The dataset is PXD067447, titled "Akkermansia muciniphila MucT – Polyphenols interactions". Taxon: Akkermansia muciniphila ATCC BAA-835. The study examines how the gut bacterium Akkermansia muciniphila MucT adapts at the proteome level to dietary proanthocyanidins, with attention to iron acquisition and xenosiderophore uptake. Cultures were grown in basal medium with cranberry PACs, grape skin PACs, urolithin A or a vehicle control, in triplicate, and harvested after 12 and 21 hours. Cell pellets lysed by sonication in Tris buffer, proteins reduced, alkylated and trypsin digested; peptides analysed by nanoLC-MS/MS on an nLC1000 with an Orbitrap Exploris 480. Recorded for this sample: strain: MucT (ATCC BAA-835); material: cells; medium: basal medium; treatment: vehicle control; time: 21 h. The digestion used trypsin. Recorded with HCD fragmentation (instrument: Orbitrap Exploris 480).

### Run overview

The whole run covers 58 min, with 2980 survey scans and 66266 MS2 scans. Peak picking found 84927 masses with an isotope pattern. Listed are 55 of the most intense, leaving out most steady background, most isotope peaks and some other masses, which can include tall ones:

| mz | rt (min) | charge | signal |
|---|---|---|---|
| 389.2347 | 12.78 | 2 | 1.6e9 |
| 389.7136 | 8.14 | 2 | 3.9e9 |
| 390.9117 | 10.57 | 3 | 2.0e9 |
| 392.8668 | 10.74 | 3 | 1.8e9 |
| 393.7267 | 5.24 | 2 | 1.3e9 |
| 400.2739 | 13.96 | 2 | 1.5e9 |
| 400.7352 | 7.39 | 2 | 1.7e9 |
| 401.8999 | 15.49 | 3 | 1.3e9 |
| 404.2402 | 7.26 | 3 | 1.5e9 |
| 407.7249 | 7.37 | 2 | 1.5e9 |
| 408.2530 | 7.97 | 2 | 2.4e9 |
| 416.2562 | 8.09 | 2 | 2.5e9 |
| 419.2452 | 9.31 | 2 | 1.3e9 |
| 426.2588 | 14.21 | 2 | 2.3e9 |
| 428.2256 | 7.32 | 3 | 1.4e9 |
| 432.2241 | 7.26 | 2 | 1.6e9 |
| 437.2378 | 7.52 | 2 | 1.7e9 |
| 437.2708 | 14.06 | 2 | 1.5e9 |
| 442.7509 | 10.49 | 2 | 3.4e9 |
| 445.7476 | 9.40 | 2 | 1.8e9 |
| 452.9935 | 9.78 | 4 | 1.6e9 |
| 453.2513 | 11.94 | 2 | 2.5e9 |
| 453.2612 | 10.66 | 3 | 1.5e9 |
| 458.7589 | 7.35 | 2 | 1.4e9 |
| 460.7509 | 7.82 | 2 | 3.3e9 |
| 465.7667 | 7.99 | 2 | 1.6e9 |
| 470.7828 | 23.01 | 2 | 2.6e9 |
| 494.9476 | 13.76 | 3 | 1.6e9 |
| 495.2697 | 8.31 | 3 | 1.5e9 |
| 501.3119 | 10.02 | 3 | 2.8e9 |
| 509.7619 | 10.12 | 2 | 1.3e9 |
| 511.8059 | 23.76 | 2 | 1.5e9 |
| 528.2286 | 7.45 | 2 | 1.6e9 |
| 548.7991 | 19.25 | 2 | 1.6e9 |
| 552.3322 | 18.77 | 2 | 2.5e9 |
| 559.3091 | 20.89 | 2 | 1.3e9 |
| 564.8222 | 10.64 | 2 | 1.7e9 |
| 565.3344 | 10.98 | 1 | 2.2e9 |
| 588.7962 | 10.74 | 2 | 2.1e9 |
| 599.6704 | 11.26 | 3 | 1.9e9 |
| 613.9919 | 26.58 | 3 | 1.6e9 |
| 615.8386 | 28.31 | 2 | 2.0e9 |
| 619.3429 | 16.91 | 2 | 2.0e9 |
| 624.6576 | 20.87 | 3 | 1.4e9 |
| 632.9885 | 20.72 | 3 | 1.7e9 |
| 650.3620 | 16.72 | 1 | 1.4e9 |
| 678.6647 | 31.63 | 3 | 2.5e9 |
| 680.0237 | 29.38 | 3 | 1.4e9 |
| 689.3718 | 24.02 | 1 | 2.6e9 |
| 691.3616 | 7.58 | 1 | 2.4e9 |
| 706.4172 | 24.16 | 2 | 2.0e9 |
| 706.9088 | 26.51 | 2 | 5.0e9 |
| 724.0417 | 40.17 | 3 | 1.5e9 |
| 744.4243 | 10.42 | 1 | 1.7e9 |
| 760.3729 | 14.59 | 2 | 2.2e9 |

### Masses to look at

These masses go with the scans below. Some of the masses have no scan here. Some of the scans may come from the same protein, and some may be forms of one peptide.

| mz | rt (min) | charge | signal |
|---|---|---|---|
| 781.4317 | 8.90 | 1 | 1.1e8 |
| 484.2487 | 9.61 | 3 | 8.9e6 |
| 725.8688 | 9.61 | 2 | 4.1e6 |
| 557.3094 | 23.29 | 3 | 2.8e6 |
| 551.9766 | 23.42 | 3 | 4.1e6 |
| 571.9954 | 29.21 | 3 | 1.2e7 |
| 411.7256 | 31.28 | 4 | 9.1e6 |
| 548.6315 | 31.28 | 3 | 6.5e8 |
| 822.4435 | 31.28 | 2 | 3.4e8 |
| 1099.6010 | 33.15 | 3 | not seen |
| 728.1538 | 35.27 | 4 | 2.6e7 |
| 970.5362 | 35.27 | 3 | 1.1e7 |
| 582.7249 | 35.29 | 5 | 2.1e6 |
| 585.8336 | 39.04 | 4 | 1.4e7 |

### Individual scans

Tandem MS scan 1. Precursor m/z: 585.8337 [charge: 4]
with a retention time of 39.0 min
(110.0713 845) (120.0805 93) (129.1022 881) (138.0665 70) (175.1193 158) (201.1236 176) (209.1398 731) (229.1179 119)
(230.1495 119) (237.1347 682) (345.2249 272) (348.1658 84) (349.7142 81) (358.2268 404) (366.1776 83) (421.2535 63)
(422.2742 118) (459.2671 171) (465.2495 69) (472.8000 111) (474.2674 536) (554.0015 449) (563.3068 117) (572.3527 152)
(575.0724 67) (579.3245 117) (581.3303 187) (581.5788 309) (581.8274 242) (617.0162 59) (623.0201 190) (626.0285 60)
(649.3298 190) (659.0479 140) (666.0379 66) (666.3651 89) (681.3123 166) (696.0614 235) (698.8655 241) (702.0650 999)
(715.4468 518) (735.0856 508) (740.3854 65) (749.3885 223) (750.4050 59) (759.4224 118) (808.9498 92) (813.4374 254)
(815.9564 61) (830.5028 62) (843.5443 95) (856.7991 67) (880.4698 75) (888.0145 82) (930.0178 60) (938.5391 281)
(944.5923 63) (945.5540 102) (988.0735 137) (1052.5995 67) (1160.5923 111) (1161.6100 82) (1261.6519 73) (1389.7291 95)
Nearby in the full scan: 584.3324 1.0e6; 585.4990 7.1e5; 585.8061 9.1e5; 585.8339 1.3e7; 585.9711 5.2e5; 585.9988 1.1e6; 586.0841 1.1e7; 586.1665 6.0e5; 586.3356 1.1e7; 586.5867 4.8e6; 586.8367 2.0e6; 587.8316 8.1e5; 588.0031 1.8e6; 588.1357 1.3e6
First choice: HVEVTDAIREFVTKKIEGIR
Match probability: 0.99
Other possibilities: none
Source protein: Ribosome hibernation promoting factor (Amuc_0999, B2UQU2)
Annotated peaks: [(702.0650, "y18+++"), (110.0713, "immonium H"), (209.1398, "a2+"), (237.1347, "b2+"), (474.2674, "y4+"), (715.4468, "y6+"), (735.0856, "y19+++"), (554.0015, "y14+++"), (358.2268, "y6++"), (581.5788, "prec-NH3++++"), (938.5391, "y16++"), (345.2249, "y3+"), (813.4374, "b14++"), (581.8274, "prec-NH3++++ iso1"), (698.8655, "b12++"), (749.3885, "b13++"), (623.0201, "b16+++"), (649.3298, "b11++"), (581.3303, "prec-H2O++++"), (201.1236, "internal VT"), (175.1193, "y1+"), (659.0479, "y17+++"), (988.0735, "y17++"), (229.1179, "internal VE"), (230.1495, "internal TK"), (422.2742, "y7++"), (472.8000, "y8++"), (843.5443, "y7+"), (120.0805, "immonium F"), (348.1658, "b3-H2O+"), (366.1776, "b3+"), (888.0145, "y15++"), (349.7142, "y6-NH3++"), (465.2495, "b4+"), (1052.5995, "y18++"), (666.0379, "b17+++"), (740.3854, "b13-H2O++"), (944.5923, "y8+"), (830.5028, "y14++"), (626.0285, "y16+++"), (930.0178, "y16-NH3++")]

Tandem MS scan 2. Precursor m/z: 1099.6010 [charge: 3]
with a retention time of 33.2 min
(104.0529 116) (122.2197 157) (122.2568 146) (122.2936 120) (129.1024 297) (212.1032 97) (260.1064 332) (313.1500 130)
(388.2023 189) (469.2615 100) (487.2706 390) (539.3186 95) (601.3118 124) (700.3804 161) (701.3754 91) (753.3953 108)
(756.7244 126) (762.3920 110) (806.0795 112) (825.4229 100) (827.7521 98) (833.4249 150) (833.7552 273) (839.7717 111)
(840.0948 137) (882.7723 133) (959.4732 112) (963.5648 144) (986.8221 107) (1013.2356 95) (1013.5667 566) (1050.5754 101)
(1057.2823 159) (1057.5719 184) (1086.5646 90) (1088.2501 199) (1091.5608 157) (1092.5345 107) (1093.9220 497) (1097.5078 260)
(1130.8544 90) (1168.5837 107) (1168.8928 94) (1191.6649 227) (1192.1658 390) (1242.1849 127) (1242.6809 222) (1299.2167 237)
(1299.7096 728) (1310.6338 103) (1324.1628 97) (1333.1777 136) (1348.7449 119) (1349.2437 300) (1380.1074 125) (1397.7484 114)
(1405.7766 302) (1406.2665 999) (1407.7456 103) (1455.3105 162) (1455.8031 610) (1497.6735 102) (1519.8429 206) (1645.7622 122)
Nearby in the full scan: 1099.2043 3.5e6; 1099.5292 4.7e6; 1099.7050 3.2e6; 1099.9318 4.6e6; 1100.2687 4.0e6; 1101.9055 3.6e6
First choice: MQKVNVNTPITITGRHVEVTDAIREFVTK
Match probability: 0.90
Other possibilities: none
Source protein: Ribosome hibernation promoting factor (Amuc_0999, B2UQU2)
Annotated peaks: [(1093.9220, "prec-NH3+++"), (1192.1658, "y21++ iso1"), (487.2706, "b4+"), (260.1064, "b2+"), (1405.7766, "y25++"), (1349.2437, "y24++ iso1"), (129.1024, "y1-H2O+"), (1299.2167, "y23++"), (1191.6649, "y21++"), (1242.6809, "y22++ iso1"), (388.2023, "b3+"), (1455.3105, "y26++"), (700.3804, "b6+"), (963.5648, "y8+"), (313.1500, "internal NTP"), (1242.1849, "y22++"), (601.3118, "b5+"), (1348.7449, "y24++"), (104.0529, "immonium M"), (1407.7456, "y12+"), (1050.5754, "b19-H2O++"), (469.2615, "b4-H2O+"), (1013.2356, "y27+++")]

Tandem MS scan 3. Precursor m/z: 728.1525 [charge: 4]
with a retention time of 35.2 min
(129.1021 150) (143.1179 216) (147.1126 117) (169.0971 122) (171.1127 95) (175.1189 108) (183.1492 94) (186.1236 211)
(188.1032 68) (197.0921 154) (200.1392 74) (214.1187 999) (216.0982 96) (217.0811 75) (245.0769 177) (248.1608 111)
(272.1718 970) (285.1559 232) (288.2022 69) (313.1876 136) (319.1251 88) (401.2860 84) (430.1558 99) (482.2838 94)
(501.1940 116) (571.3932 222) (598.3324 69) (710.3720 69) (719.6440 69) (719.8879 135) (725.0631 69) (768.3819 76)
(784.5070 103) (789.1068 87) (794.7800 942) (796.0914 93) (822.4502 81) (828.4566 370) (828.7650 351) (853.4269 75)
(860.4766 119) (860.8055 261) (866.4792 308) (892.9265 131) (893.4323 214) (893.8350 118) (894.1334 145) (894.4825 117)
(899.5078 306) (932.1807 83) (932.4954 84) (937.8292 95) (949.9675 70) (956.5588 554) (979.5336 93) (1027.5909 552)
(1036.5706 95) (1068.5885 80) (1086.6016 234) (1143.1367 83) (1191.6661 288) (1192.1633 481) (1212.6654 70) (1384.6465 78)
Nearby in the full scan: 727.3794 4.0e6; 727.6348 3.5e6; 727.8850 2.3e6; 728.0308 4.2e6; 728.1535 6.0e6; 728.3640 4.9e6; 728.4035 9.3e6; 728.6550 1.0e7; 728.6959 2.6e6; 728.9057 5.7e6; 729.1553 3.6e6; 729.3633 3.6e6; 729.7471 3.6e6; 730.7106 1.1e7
Relative to scan 2, the neutral mass is about 387.20 Da lighter. Recurring here: scan 2's y21++. Shifted by that mass: that scan's b5+ to 214.1187 (b2+ here), b6+ to 313.1876 (b3+ here).
First choice: VNVNTPITITGRHVEVTDAIREFVTK
Match probability: 0.90
Other possibilities: none
Source protein: Ribosome hibernation promoting factor (Amuc_0999, B2UQU2)
Annotated peaks: [(214.1187, "b2+"), (794.7800, "y21+++"), (1192.1633, "y21++ iso1"), (828.4566, "y22+++"), (866.4792, "y23+++"), (899.5078, "y24+++"), (1191.6661, "y21++"), (1086.6016, "y19++"), (186.1236, "a2+"), (197.0921, "b2-NH3+"), (129.1021, "y1-H2O+"), (313.1876, "b3+"), (147.1126, "y1+"), (248.1608, "y2+"), (1036.5706, "b10-NH3+"), (482.2838, "y8++"), (979.5336, "y17++"), (1143.1367, "y20++"), (822.4502, "y14++")]

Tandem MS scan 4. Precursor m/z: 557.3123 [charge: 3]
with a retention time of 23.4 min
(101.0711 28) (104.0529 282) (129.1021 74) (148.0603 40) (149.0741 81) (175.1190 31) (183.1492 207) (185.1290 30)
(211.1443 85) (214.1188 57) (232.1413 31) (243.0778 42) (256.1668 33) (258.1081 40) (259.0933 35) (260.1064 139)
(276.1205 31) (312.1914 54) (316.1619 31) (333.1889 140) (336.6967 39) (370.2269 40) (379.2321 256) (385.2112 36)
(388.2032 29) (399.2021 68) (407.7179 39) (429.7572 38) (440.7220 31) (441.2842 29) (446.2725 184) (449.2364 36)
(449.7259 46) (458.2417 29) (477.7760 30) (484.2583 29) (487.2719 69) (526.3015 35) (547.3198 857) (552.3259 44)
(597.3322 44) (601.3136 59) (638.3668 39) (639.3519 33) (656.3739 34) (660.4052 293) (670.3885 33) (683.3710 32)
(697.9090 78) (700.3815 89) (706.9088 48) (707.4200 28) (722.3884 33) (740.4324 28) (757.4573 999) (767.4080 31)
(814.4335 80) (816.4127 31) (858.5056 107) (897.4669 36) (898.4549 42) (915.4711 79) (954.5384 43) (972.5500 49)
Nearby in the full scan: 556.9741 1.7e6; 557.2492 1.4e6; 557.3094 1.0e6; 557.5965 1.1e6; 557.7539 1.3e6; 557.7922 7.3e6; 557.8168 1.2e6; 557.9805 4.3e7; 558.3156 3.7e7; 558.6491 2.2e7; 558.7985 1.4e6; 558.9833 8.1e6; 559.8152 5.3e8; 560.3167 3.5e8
First choice: not identified

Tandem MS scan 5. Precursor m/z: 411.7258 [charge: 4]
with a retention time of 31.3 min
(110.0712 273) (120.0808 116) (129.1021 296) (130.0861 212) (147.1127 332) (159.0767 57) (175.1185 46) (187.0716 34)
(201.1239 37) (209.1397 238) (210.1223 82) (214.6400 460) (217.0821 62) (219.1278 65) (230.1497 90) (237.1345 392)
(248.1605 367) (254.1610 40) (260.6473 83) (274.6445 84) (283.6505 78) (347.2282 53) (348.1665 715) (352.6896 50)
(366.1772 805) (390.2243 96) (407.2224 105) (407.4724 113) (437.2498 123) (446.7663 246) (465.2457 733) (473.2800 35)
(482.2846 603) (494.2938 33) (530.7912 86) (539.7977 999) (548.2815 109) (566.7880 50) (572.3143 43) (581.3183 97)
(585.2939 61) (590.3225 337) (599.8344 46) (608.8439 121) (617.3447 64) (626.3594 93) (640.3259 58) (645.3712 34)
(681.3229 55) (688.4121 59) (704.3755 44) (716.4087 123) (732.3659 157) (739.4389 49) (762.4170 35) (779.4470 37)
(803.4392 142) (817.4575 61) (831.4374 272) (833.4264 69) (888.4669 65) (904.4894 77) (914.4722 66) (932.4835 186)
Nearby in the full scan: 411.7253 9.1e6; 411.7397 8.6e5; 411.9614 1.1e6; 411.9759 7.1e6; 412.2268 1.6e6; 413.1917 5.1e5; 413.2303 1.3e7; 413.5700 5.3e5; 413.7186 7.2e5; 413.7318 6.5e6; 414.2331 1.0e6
Compared with scan 1, the neutral mass is about 696.43 Da lighter. The peaks in common include that scan's b2+, b3+ and b4+. Shifted by that mass, divided by the ion's charge: that scan's y7+ to 147.1127 (y1+ here), y8+ to 248.1605 (y2+ here), y14++ to 482.2846 (y8++ here), y15++ to 539.7977 (y9++ here), y16++ to 590.3225 (y10++ here).
First choice: HVEVTDAIREFVTK
Match probability: 0.99
Other possibilities: none
Source protein: Ribosome hibernation promoting factor (Amuc_0999, B2UQU2)
Annotated peaks: [(539.7977, "y9++"), (366.1772, "b3+"), (465.2457, "b4+"), (348.1665, "b3-H2O+"), (482.2846, "y8++"), (237.1345, "b2+"), (248.1605, "y2+"), (590.3225, "y10++"), (147.1127, "y1+"), (129.1021, "y1-H2O+"), (110.0712, "immonium H"), (446.7663, "y7++"), (209.1397, "a2+"), (130.0861, "y1-NH3+"), (437.2498, "a4+"), (120.0808, "immonium F"), (407.4724, "prec-H2O++++ iso1"), (548.2815, "b5-H2O+"), (407.2224, "prec-H2O++++"), (581.3183, "y10-H2O++"), (390.2243, "y6++"), (230.1497, "y2-H2O+"), (530.7912, "y9-H2O++"), (274.6445, "b5-H2O++"), (283.6505, "b5++"), (217.0821, "internal TD"), (640.3259, "b11-H2O++"), (159.0767, "internal DA-CO"), (681.3229, "b6+"), (347.2282, "y3+"), (566.7880, "b10-H2O++"), (352.6896, "y12++++"), (704.3755, "y12++"), (201.1239, "internal VT"), (779.4470, "y6+"), (473.2800, "y8-H2O++"), (762.4170, "y6-NH3+"), (187.0716, "internal DA"), (494.2938, "y4+")]

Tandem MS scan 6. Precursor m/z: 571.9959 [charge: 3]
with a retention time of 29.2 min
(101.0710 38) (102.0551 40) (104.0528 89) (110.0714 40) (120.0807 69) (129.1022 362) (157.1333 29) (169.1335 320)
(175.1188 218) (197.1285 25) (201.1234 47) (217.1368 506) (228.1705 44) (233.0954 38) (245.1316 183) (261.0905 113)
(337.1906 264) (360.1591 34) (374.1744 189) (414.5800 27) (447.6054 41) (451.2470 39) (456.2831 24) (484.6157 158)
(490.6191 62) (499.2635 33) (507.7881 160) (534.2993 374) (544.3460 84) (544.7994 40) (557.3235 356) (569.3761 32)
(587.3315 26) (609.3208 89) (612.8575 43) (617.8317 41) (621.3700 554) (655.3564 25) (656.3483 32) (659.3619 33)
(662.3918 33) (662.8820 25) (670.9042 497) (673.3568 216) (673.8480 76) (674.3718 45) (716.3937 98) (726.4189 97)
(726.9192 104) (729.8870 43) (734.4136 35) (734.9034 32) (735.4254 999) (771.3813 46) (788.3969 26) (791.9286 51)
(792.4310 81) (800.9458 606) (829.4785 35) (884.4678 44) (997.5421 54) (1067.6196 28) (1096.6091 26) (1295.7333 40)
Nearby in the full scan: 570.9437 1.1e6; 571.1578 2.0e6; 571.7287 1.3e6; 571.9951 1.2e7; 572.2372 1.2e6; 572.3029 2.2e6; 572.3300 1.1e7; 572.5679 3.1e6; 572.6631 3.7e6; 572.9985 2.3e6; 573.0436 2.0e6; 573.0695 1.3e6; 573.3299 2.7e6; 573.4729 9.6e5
First choice: IMEVKVLLDVQRDR
Match probability: 0.99
Other possibilities: none
Source protein: Ribosome hibernation promoting factor (Amuc_0999, B2UQU2)
Annotated peaks: [(735.4254, "y12++"), (800.9458, "y13++"), (621.3700, "y10++"), (217.1368, "a2+"), (670.9042, "y11++"), (534.2993, "y13+++"), (557.3235, "y9++"), (337.1906, "y5++"), (175.1188, "y1+"), (374.1744, "b3+"), (245.1316, "b2+"), (507.7881, "y8++"), (261.0905, "internal ME"), (726.9192, "y12-NH3++"), (726.4189, "y12-H2O++"), (104.0528, "immonium M"), (792.4310, "y13-NH3++"), (490.6191, "y12+++"), (997.5421, "y8-NH3+"), (771.3813, "y6-NH3+"), (228.1705, "internal VK"), (612.8575, "y10-NH3++"), (447.6054, "y11+++"), (102.0551, "immonium E"), (451.2470, "y7++"), (233.0954, "internal ME-CO"), (101.0710, "immonium Q"), (360.1591, "internal MEV"), (662.3918, "y11-NH3++"), (499.2635, "internal DVQR"), (656.3483, "y5-NH3+"), (1096.6091, "y9-NH3+"), (788.3969, "y6+"), (456.2831, "internal EVKV")]

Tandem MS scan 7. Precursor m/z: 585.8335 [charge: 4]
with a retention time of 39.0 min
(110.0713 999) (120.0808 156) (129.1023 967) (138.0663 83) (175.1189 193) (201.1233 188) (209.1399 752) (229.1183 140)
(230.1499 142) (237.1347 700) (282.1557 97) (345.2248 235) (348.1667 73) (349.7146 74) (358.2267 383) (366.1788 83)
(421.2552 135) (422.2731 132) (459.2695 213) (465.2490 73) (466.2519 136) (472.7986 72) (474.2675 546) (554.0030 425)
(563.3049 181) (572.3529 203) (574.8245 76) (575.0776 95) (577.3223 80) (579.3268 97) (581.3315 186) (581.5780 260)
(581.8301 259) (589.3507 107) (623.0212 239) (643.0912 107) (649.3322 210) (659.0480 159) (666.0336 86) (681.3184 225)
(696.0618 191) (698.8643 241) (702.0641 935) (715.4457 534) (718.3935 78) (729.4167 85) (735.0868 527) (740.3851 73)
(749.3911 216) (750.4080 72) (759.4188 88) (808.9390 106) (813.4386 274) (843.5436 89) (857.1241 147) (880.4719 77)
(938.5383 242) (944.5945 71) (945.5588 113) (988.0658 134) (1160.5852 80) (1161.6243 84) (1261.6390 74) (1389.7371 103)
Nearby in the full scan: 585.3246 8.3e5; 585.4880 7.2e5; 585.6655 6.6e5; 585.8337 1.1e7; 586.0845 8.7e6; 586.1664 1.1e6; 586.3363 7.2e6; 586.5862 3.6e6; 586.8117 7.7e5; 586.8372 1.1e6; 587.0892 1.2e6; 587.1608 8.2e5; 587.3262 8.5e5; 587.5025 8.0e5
Same precursor as scan 1 and at about the same time. Recurring here: scan 1's y8+, y8++, y14+++, y16++, y17++, y17+++, y18+++ and y19+++.
First choice: HVEVTDAIREFVTKKIEGIR
Match probability: 0.99
Other possibilities: none
Source protein: Ribosome hibernation promoting factor (Amuc_0999, B2UQU2)
Annotated peaks: [(110.0713, "immonium H"), (702.0641, "y18+++"), (209.1399, "a2+"), (237.1347, "b2+"), (474.2675, "y4+"), (715.4457, "y6+"), (735.0868, "y19+++"), (554.0030, "y14+++"), (358.2267, "y6++"), (813.4386, "b14++"), (581.5780, "prec-NH3++++"), (581.8301, "prec-NH3++++ iso1"), (938.5383, "y16++"), (698.8643, "b12++"), (623.0212, "b16+++"), (345.2248, "y3+"), (681.3184, "b6+"), (749.3911, "b13++"), (649.3322, "b11++"), (175.1189, "y1+"), (201.1233, "internal VT"), (581.3315, "prec-H2O++++"), (659.0480, "y17+++"), (120.0808, "immonium F"), (230.1499, "internal TK"), (229.1183, "internal VE"), (466.2519, "b12+++"), (988.0658, "y17++"), (422.2731, "y7++"), (843.5436, "y7+"), (666.0336, "b17+++"), (366.1788, "b3+"), (349.7146, "y6-NH3++"), (740.3851, "b13-H2O++"), (465.2490, "b4+"), (348.1667, "b3-H2O+"), (472.7986, "y8++"), (944.5945, "y8+")]
Likely also present: HLGIPAETAAEVLKEFAPPGHR [z=4] - b4+ 421.2552, y5+ 563.3049, b6+ 589.3507, b7+ 718.3935

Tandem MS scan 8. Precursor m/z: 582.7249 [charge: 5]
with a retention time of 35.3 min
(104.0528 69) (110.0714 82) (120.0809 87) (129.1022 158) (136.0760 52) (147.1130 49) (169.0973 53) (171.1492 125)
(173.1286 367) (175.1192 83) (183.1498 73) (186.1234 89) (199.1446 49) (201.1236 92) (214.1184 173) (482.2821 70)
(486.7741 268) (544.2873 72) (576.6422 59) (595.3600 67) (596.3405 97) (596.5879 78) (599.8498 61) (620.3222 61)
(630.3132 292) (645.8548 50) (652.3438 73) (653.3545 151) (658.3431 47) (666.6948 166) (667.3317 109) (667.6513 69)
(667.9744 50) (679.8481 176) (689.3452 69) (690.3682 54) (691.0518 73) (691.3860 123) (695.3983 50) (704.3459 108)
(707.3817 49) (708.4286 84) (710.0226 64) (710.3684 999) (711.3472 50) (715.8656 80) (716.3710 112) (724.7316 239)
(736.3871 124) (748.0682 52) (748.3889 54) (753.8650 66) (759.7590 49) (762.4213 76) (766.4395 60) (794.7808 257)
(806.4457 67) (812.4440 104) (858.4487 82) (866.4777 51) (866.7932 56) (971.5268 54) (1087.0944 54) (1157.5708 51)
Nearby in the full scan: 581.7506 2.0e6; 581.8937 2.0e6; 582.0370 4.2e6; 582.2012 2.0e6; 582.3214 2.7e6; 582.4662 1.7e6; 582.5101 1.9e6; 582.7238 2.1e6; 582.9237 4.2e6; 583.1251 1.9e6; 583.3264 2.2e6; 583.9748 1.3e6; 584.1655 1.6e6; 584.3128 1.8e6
The same neutral mass as scan 3, at another charge and at about the same time. Shared peaks include scan 3's b2+, y1+, y8++, y21+++ and y23+++.
First choice: VNVNTPITITGRHVEVTDAIREFVTK
Match probability: 0.90
Other possibilities: none
Source protein: Ribosome hibernation promoting factor (Amuc_0999, B2UQU2)
Annotated peaks: [(794.7808, "y21+++"), (724.7316, "y19+++"), (214.1184, "b2+"), (129.1022, "y1-H2O+"), (653.3545, "y17+++"), (691.3860, "y18+++ iso1"), (186.1234, "a2+"), (120.0809, "immonium F"), (110.0714, "immonium H"), (762.4213, "y20+++"), (691.0518, "y18+++"), (482.2821, "y8++"), (866.4777, "y23+++"), (147.1130, "y1+")]

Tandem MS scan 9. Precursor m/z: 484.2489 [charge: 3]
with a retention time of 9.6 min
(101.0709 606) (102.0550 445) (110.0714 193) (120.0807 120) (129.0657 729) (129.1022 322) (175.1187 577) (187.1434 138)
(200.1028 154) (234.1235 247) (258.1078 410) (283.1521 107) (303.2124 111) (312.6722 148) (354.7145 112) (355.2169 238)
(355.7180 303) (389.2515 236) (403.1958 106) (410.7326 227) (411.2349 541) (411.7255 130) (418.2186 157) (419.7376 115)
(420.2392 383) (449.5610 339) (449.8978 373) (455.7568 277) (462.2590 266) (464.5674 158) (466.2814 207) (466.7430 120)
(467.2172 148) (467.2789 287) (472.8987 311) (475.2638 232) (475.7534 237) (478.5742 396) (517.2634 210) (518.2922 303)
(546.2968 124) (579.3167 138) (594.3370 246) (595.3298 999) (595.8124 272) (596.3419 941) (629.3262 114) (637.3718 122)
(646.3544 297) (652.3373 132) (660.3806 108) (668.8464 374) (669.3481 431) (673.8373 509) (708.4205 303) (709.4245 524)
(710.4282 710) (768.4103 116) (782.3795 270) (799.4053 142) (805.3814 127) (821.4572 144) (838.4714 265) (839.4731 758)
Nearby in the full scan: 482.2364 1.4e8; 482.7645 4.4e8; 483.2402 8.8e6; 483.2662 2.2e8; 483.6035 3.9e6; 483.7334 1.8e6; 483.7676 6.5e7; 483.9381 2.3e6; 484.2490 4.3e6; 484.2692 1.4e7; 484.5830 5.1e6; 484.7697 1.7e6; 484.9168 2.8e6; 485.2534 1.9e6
First choice: NYRPHHQETIR
Match probability: 0.98
Other possibilities: none
Source protein: a variant or close relative of Ribosome hibernation promoting factor (Amuc_0999, B2UQU2)
Annotated peaks: [(101.0709, "immonium Q"), (175.1187, "y1+"), (102.0550, "immonium E"), (669.3481, "y10++ iso1"), (478.5742, "prec-NH3+++"), (668.8464, "y10++"), (518.2922, "y4+"), (646.3544, "y5+"), (389.2515, "y3+"), (110.0714, "immonium H"), (805.3814, "b6+"), (629.3262, "y5-NH3+"), (403.1958, "b6++")]

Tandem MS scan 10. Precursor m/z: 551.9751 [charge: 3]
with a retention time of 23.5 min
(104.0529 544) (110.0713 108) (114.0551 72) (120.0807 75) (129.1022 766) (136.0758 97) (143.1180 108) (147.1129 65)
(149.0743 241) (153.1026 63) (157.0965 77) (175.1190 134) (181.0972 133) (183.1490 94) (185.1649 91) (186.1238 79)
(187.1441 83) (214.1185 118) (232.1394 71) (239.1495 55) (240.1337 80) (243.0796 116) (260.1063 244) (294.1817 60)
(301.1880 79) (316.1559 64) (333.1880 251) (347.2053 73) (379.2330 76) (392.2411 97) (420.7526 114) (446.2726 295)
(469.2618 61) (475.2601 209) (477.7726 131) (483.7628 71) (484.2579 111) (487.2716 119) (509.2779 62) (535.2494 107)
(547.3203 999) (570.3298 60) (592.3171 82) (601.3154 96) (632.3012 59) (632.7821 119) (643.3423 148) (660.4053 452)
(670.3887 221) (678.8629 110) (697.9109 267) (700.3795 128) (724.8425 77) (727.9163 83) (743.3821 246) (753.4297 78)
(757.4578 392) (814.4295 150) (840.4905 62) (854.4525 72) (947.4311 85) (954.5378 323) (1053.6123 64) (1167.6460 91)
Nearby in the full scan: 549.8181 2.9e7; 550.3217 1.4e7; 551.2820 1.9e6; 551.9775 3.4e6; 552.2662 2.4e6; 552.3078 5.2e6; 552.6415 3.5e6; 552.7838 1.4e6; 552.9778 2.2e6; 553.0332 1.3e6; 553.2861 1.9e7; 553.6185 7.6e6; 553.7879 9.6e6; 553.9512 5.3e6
Compared with scan 2, this peptide measures about 1642.88 Da lighter. Recurring here: scan 2's b2+, b4+, b5+ and b6+. Moved by the same mass, divided by the ion's charge: scan 2's y22++ to 420.7526 (y8++ here), y23++ to 477.7726 (y9++ here).
First choice: MQKVNVNT(-h2o)PITITGR
Match probability: 0.90
Other possibilities: none
Source protein: Ribosome hibernation promoting factor (Amuc_0999, B2UQU2)
Annotated peaks: [(547.3203, "y5+"), (104.0529, "immonium M"), (660.4053, "y6+"), (757.4578, "y7+"), (954.5378, "y9+"), (446.2726, "y4+"), (697.9109, "y13++"), (333.1880, "y3+"), (260.1063, "b2+"), (814.4295, "b7+"), (175.1190, "y1+"), (181.0972, "internal T(-h2o)P"), (477.7726, "y9++"), (700.3795, "b6+"), (487.2716, "b4+"), (214.1185, "internal VN"), (243.0796, "b2-NH3+"), (420.7526, "y8++"), (601.3154, "b5+"), (1167.6460, "y11+"), (186.1238, "internal VN-CO"), (753.4297, "y14-NH3++"), (379.2330, "y7++"), (232.1394, "y2+"), (1053.6123, "y10+"), (153.1026, "internal T(-h2o)P-CO"), (840.4905, "y8+"), (469.2618, "b4-H2O+"), (294.1817, "internal T(-h2o)PI")]

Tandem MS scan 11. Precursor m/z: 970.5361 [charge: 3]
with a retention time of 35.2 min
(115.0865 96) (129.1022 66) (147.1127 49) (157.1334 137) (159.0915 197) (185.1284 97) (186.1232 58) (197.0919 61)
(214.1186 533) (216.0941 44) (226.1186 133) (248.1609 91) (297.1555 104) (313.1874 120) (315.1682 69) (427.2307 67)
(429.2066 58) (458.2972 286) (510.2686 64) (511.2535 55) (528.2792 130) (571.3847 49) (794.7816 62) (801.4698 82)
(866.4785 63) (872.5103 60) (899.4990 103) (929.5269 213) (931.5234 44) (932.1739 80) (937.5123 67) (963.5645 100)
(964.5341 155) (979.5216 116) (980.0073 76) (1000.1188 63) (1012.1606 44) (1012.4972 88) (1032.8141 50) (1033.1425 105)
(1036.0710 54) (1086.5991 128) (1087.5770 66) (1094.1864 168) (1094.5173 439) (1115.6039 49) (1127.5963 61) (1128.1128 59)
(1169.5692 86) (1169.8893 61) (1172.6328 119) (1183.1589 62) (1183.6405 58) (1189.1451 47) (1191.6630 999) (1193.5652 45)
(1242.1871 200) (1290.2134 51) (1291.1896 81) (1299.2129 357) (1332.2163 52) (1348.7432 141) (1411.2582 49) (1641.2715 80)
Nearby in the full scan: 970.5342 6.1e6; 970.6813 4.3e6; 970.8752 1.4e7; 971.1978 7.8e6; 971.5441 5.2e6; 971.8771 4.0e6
Same neutral mass as scan 8, at another charge and at about the same time. Recurring here: that scan's b2+, y1+ and y23+++.
First choice: VNVNTPITITGRHVEVTDAIREFVTK
Match probability: 0.90
Other possibilities: none
Source protein: Ribosome hibernation promoting factor (Amuc_0999, B2UQU2)
Annotated peaks: [(1191.6630, "y21++"), (214.1186, "b2+"), (1299.2129, "y23++"), (1242.1871, "y22++"), (964.5341, "prec-H2O+++"), (1348.7432, "y24++"), (157.1334, "internal AI-CO"), (528.2792, "b5+"), (1086.5991, "y19++"), (313.1874, "b3+"), (979.5216, "y17++"), (297.1555, "internal VNT-H2O"), (899.4990, "y24+++"), (963.5645, "y8+"), (185.1284, "internal AI"), (248.1609, "y2+"), (315.1682, "internal VNT"), (937.5123, "y25+++"), (427.2307, "b4+"), (129.1022, "y1-H2O+"), (510.2686, "b5-H2O+"), (866.4785, "y23+++"), (1183.1589, "y21-NH3++"), (197.0919, "b2-NH3+"), (186.1232, "a2+"), (429.2066, "internal NVNT"), (511.2535, "b5-NH3+"), (1036.0710, "y18++"), (1290.2134, "y23-H2O++"), (147.1127, "y1+")]

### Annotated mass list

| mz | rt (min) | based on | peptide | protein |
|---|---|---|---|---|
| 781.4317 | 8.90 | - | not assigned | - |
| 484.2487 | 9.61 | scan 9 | NYRPHHQETIR | a variant or close relative of Ribosome hibernation promoting factor (B2UQU2) |
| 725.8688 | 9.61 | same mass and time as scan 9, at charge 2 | NYRPHHQETIR | a variant or close relative of Ribosome hibernation promoting factor (B2UQU2) |
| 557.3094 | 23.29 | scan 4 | not assigned | - |
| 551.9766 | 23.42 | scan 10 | MQKVNVNT(-h2o)PITITGR | Ribosome hibernation promoting factor (B2UQU2) |
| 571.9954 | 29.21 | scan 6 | IMEVKVLLDVQRDR | Ribosome hibernation promoting factor (B2UQU2) |
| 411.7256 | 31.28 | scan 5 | HVEVTDAIREFVTK | Ribosome hibernation promoting factor (B2UQU2) |
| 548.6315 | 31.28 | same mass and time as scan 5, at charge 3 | HVEVTDAIREFVTK | Ribosome hibernation promoting factor (B2UQU2) |
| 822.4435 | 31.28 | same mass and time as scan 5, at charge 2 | HVEVTDAIREFVTK | Ribosome hibernation promoting factor (B2UQU2) |
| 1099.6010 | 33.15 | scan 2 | MQKVNVNTPITITGRHVEVTDAIREFVTK | Ribosome hibernation promoting factor (B2UQU2) |
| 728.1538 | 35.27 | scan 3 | VNVNTPITITGRHVEVTDAIREFVTK | Ribosome hibernation promoting factor (B2UQU2) |
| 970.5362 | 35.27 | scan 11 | VNVNTPITITGRHVEVTDAIREFVTK | Ribosome hibernation promoting factor (B2UQU2) |
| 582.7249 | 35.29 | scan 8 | VNVNTPITITGRHVEVTDAIREFVTK | Ribosome hibernation promoting factor (B2UQU2) |
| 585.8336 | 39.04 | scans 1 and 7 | HVEVTDAIREFVTKKIEGIR | Ribosome hibernation promoting factor (B2UQU2) |

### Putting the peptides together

- Scans 1, 2, 3, 5, 6, 7, 8, 9, 10 and 11: 7 peptides of Ribosome hibernation promoting factor (Amuc_0999, B2UQU2) or of its close relatives.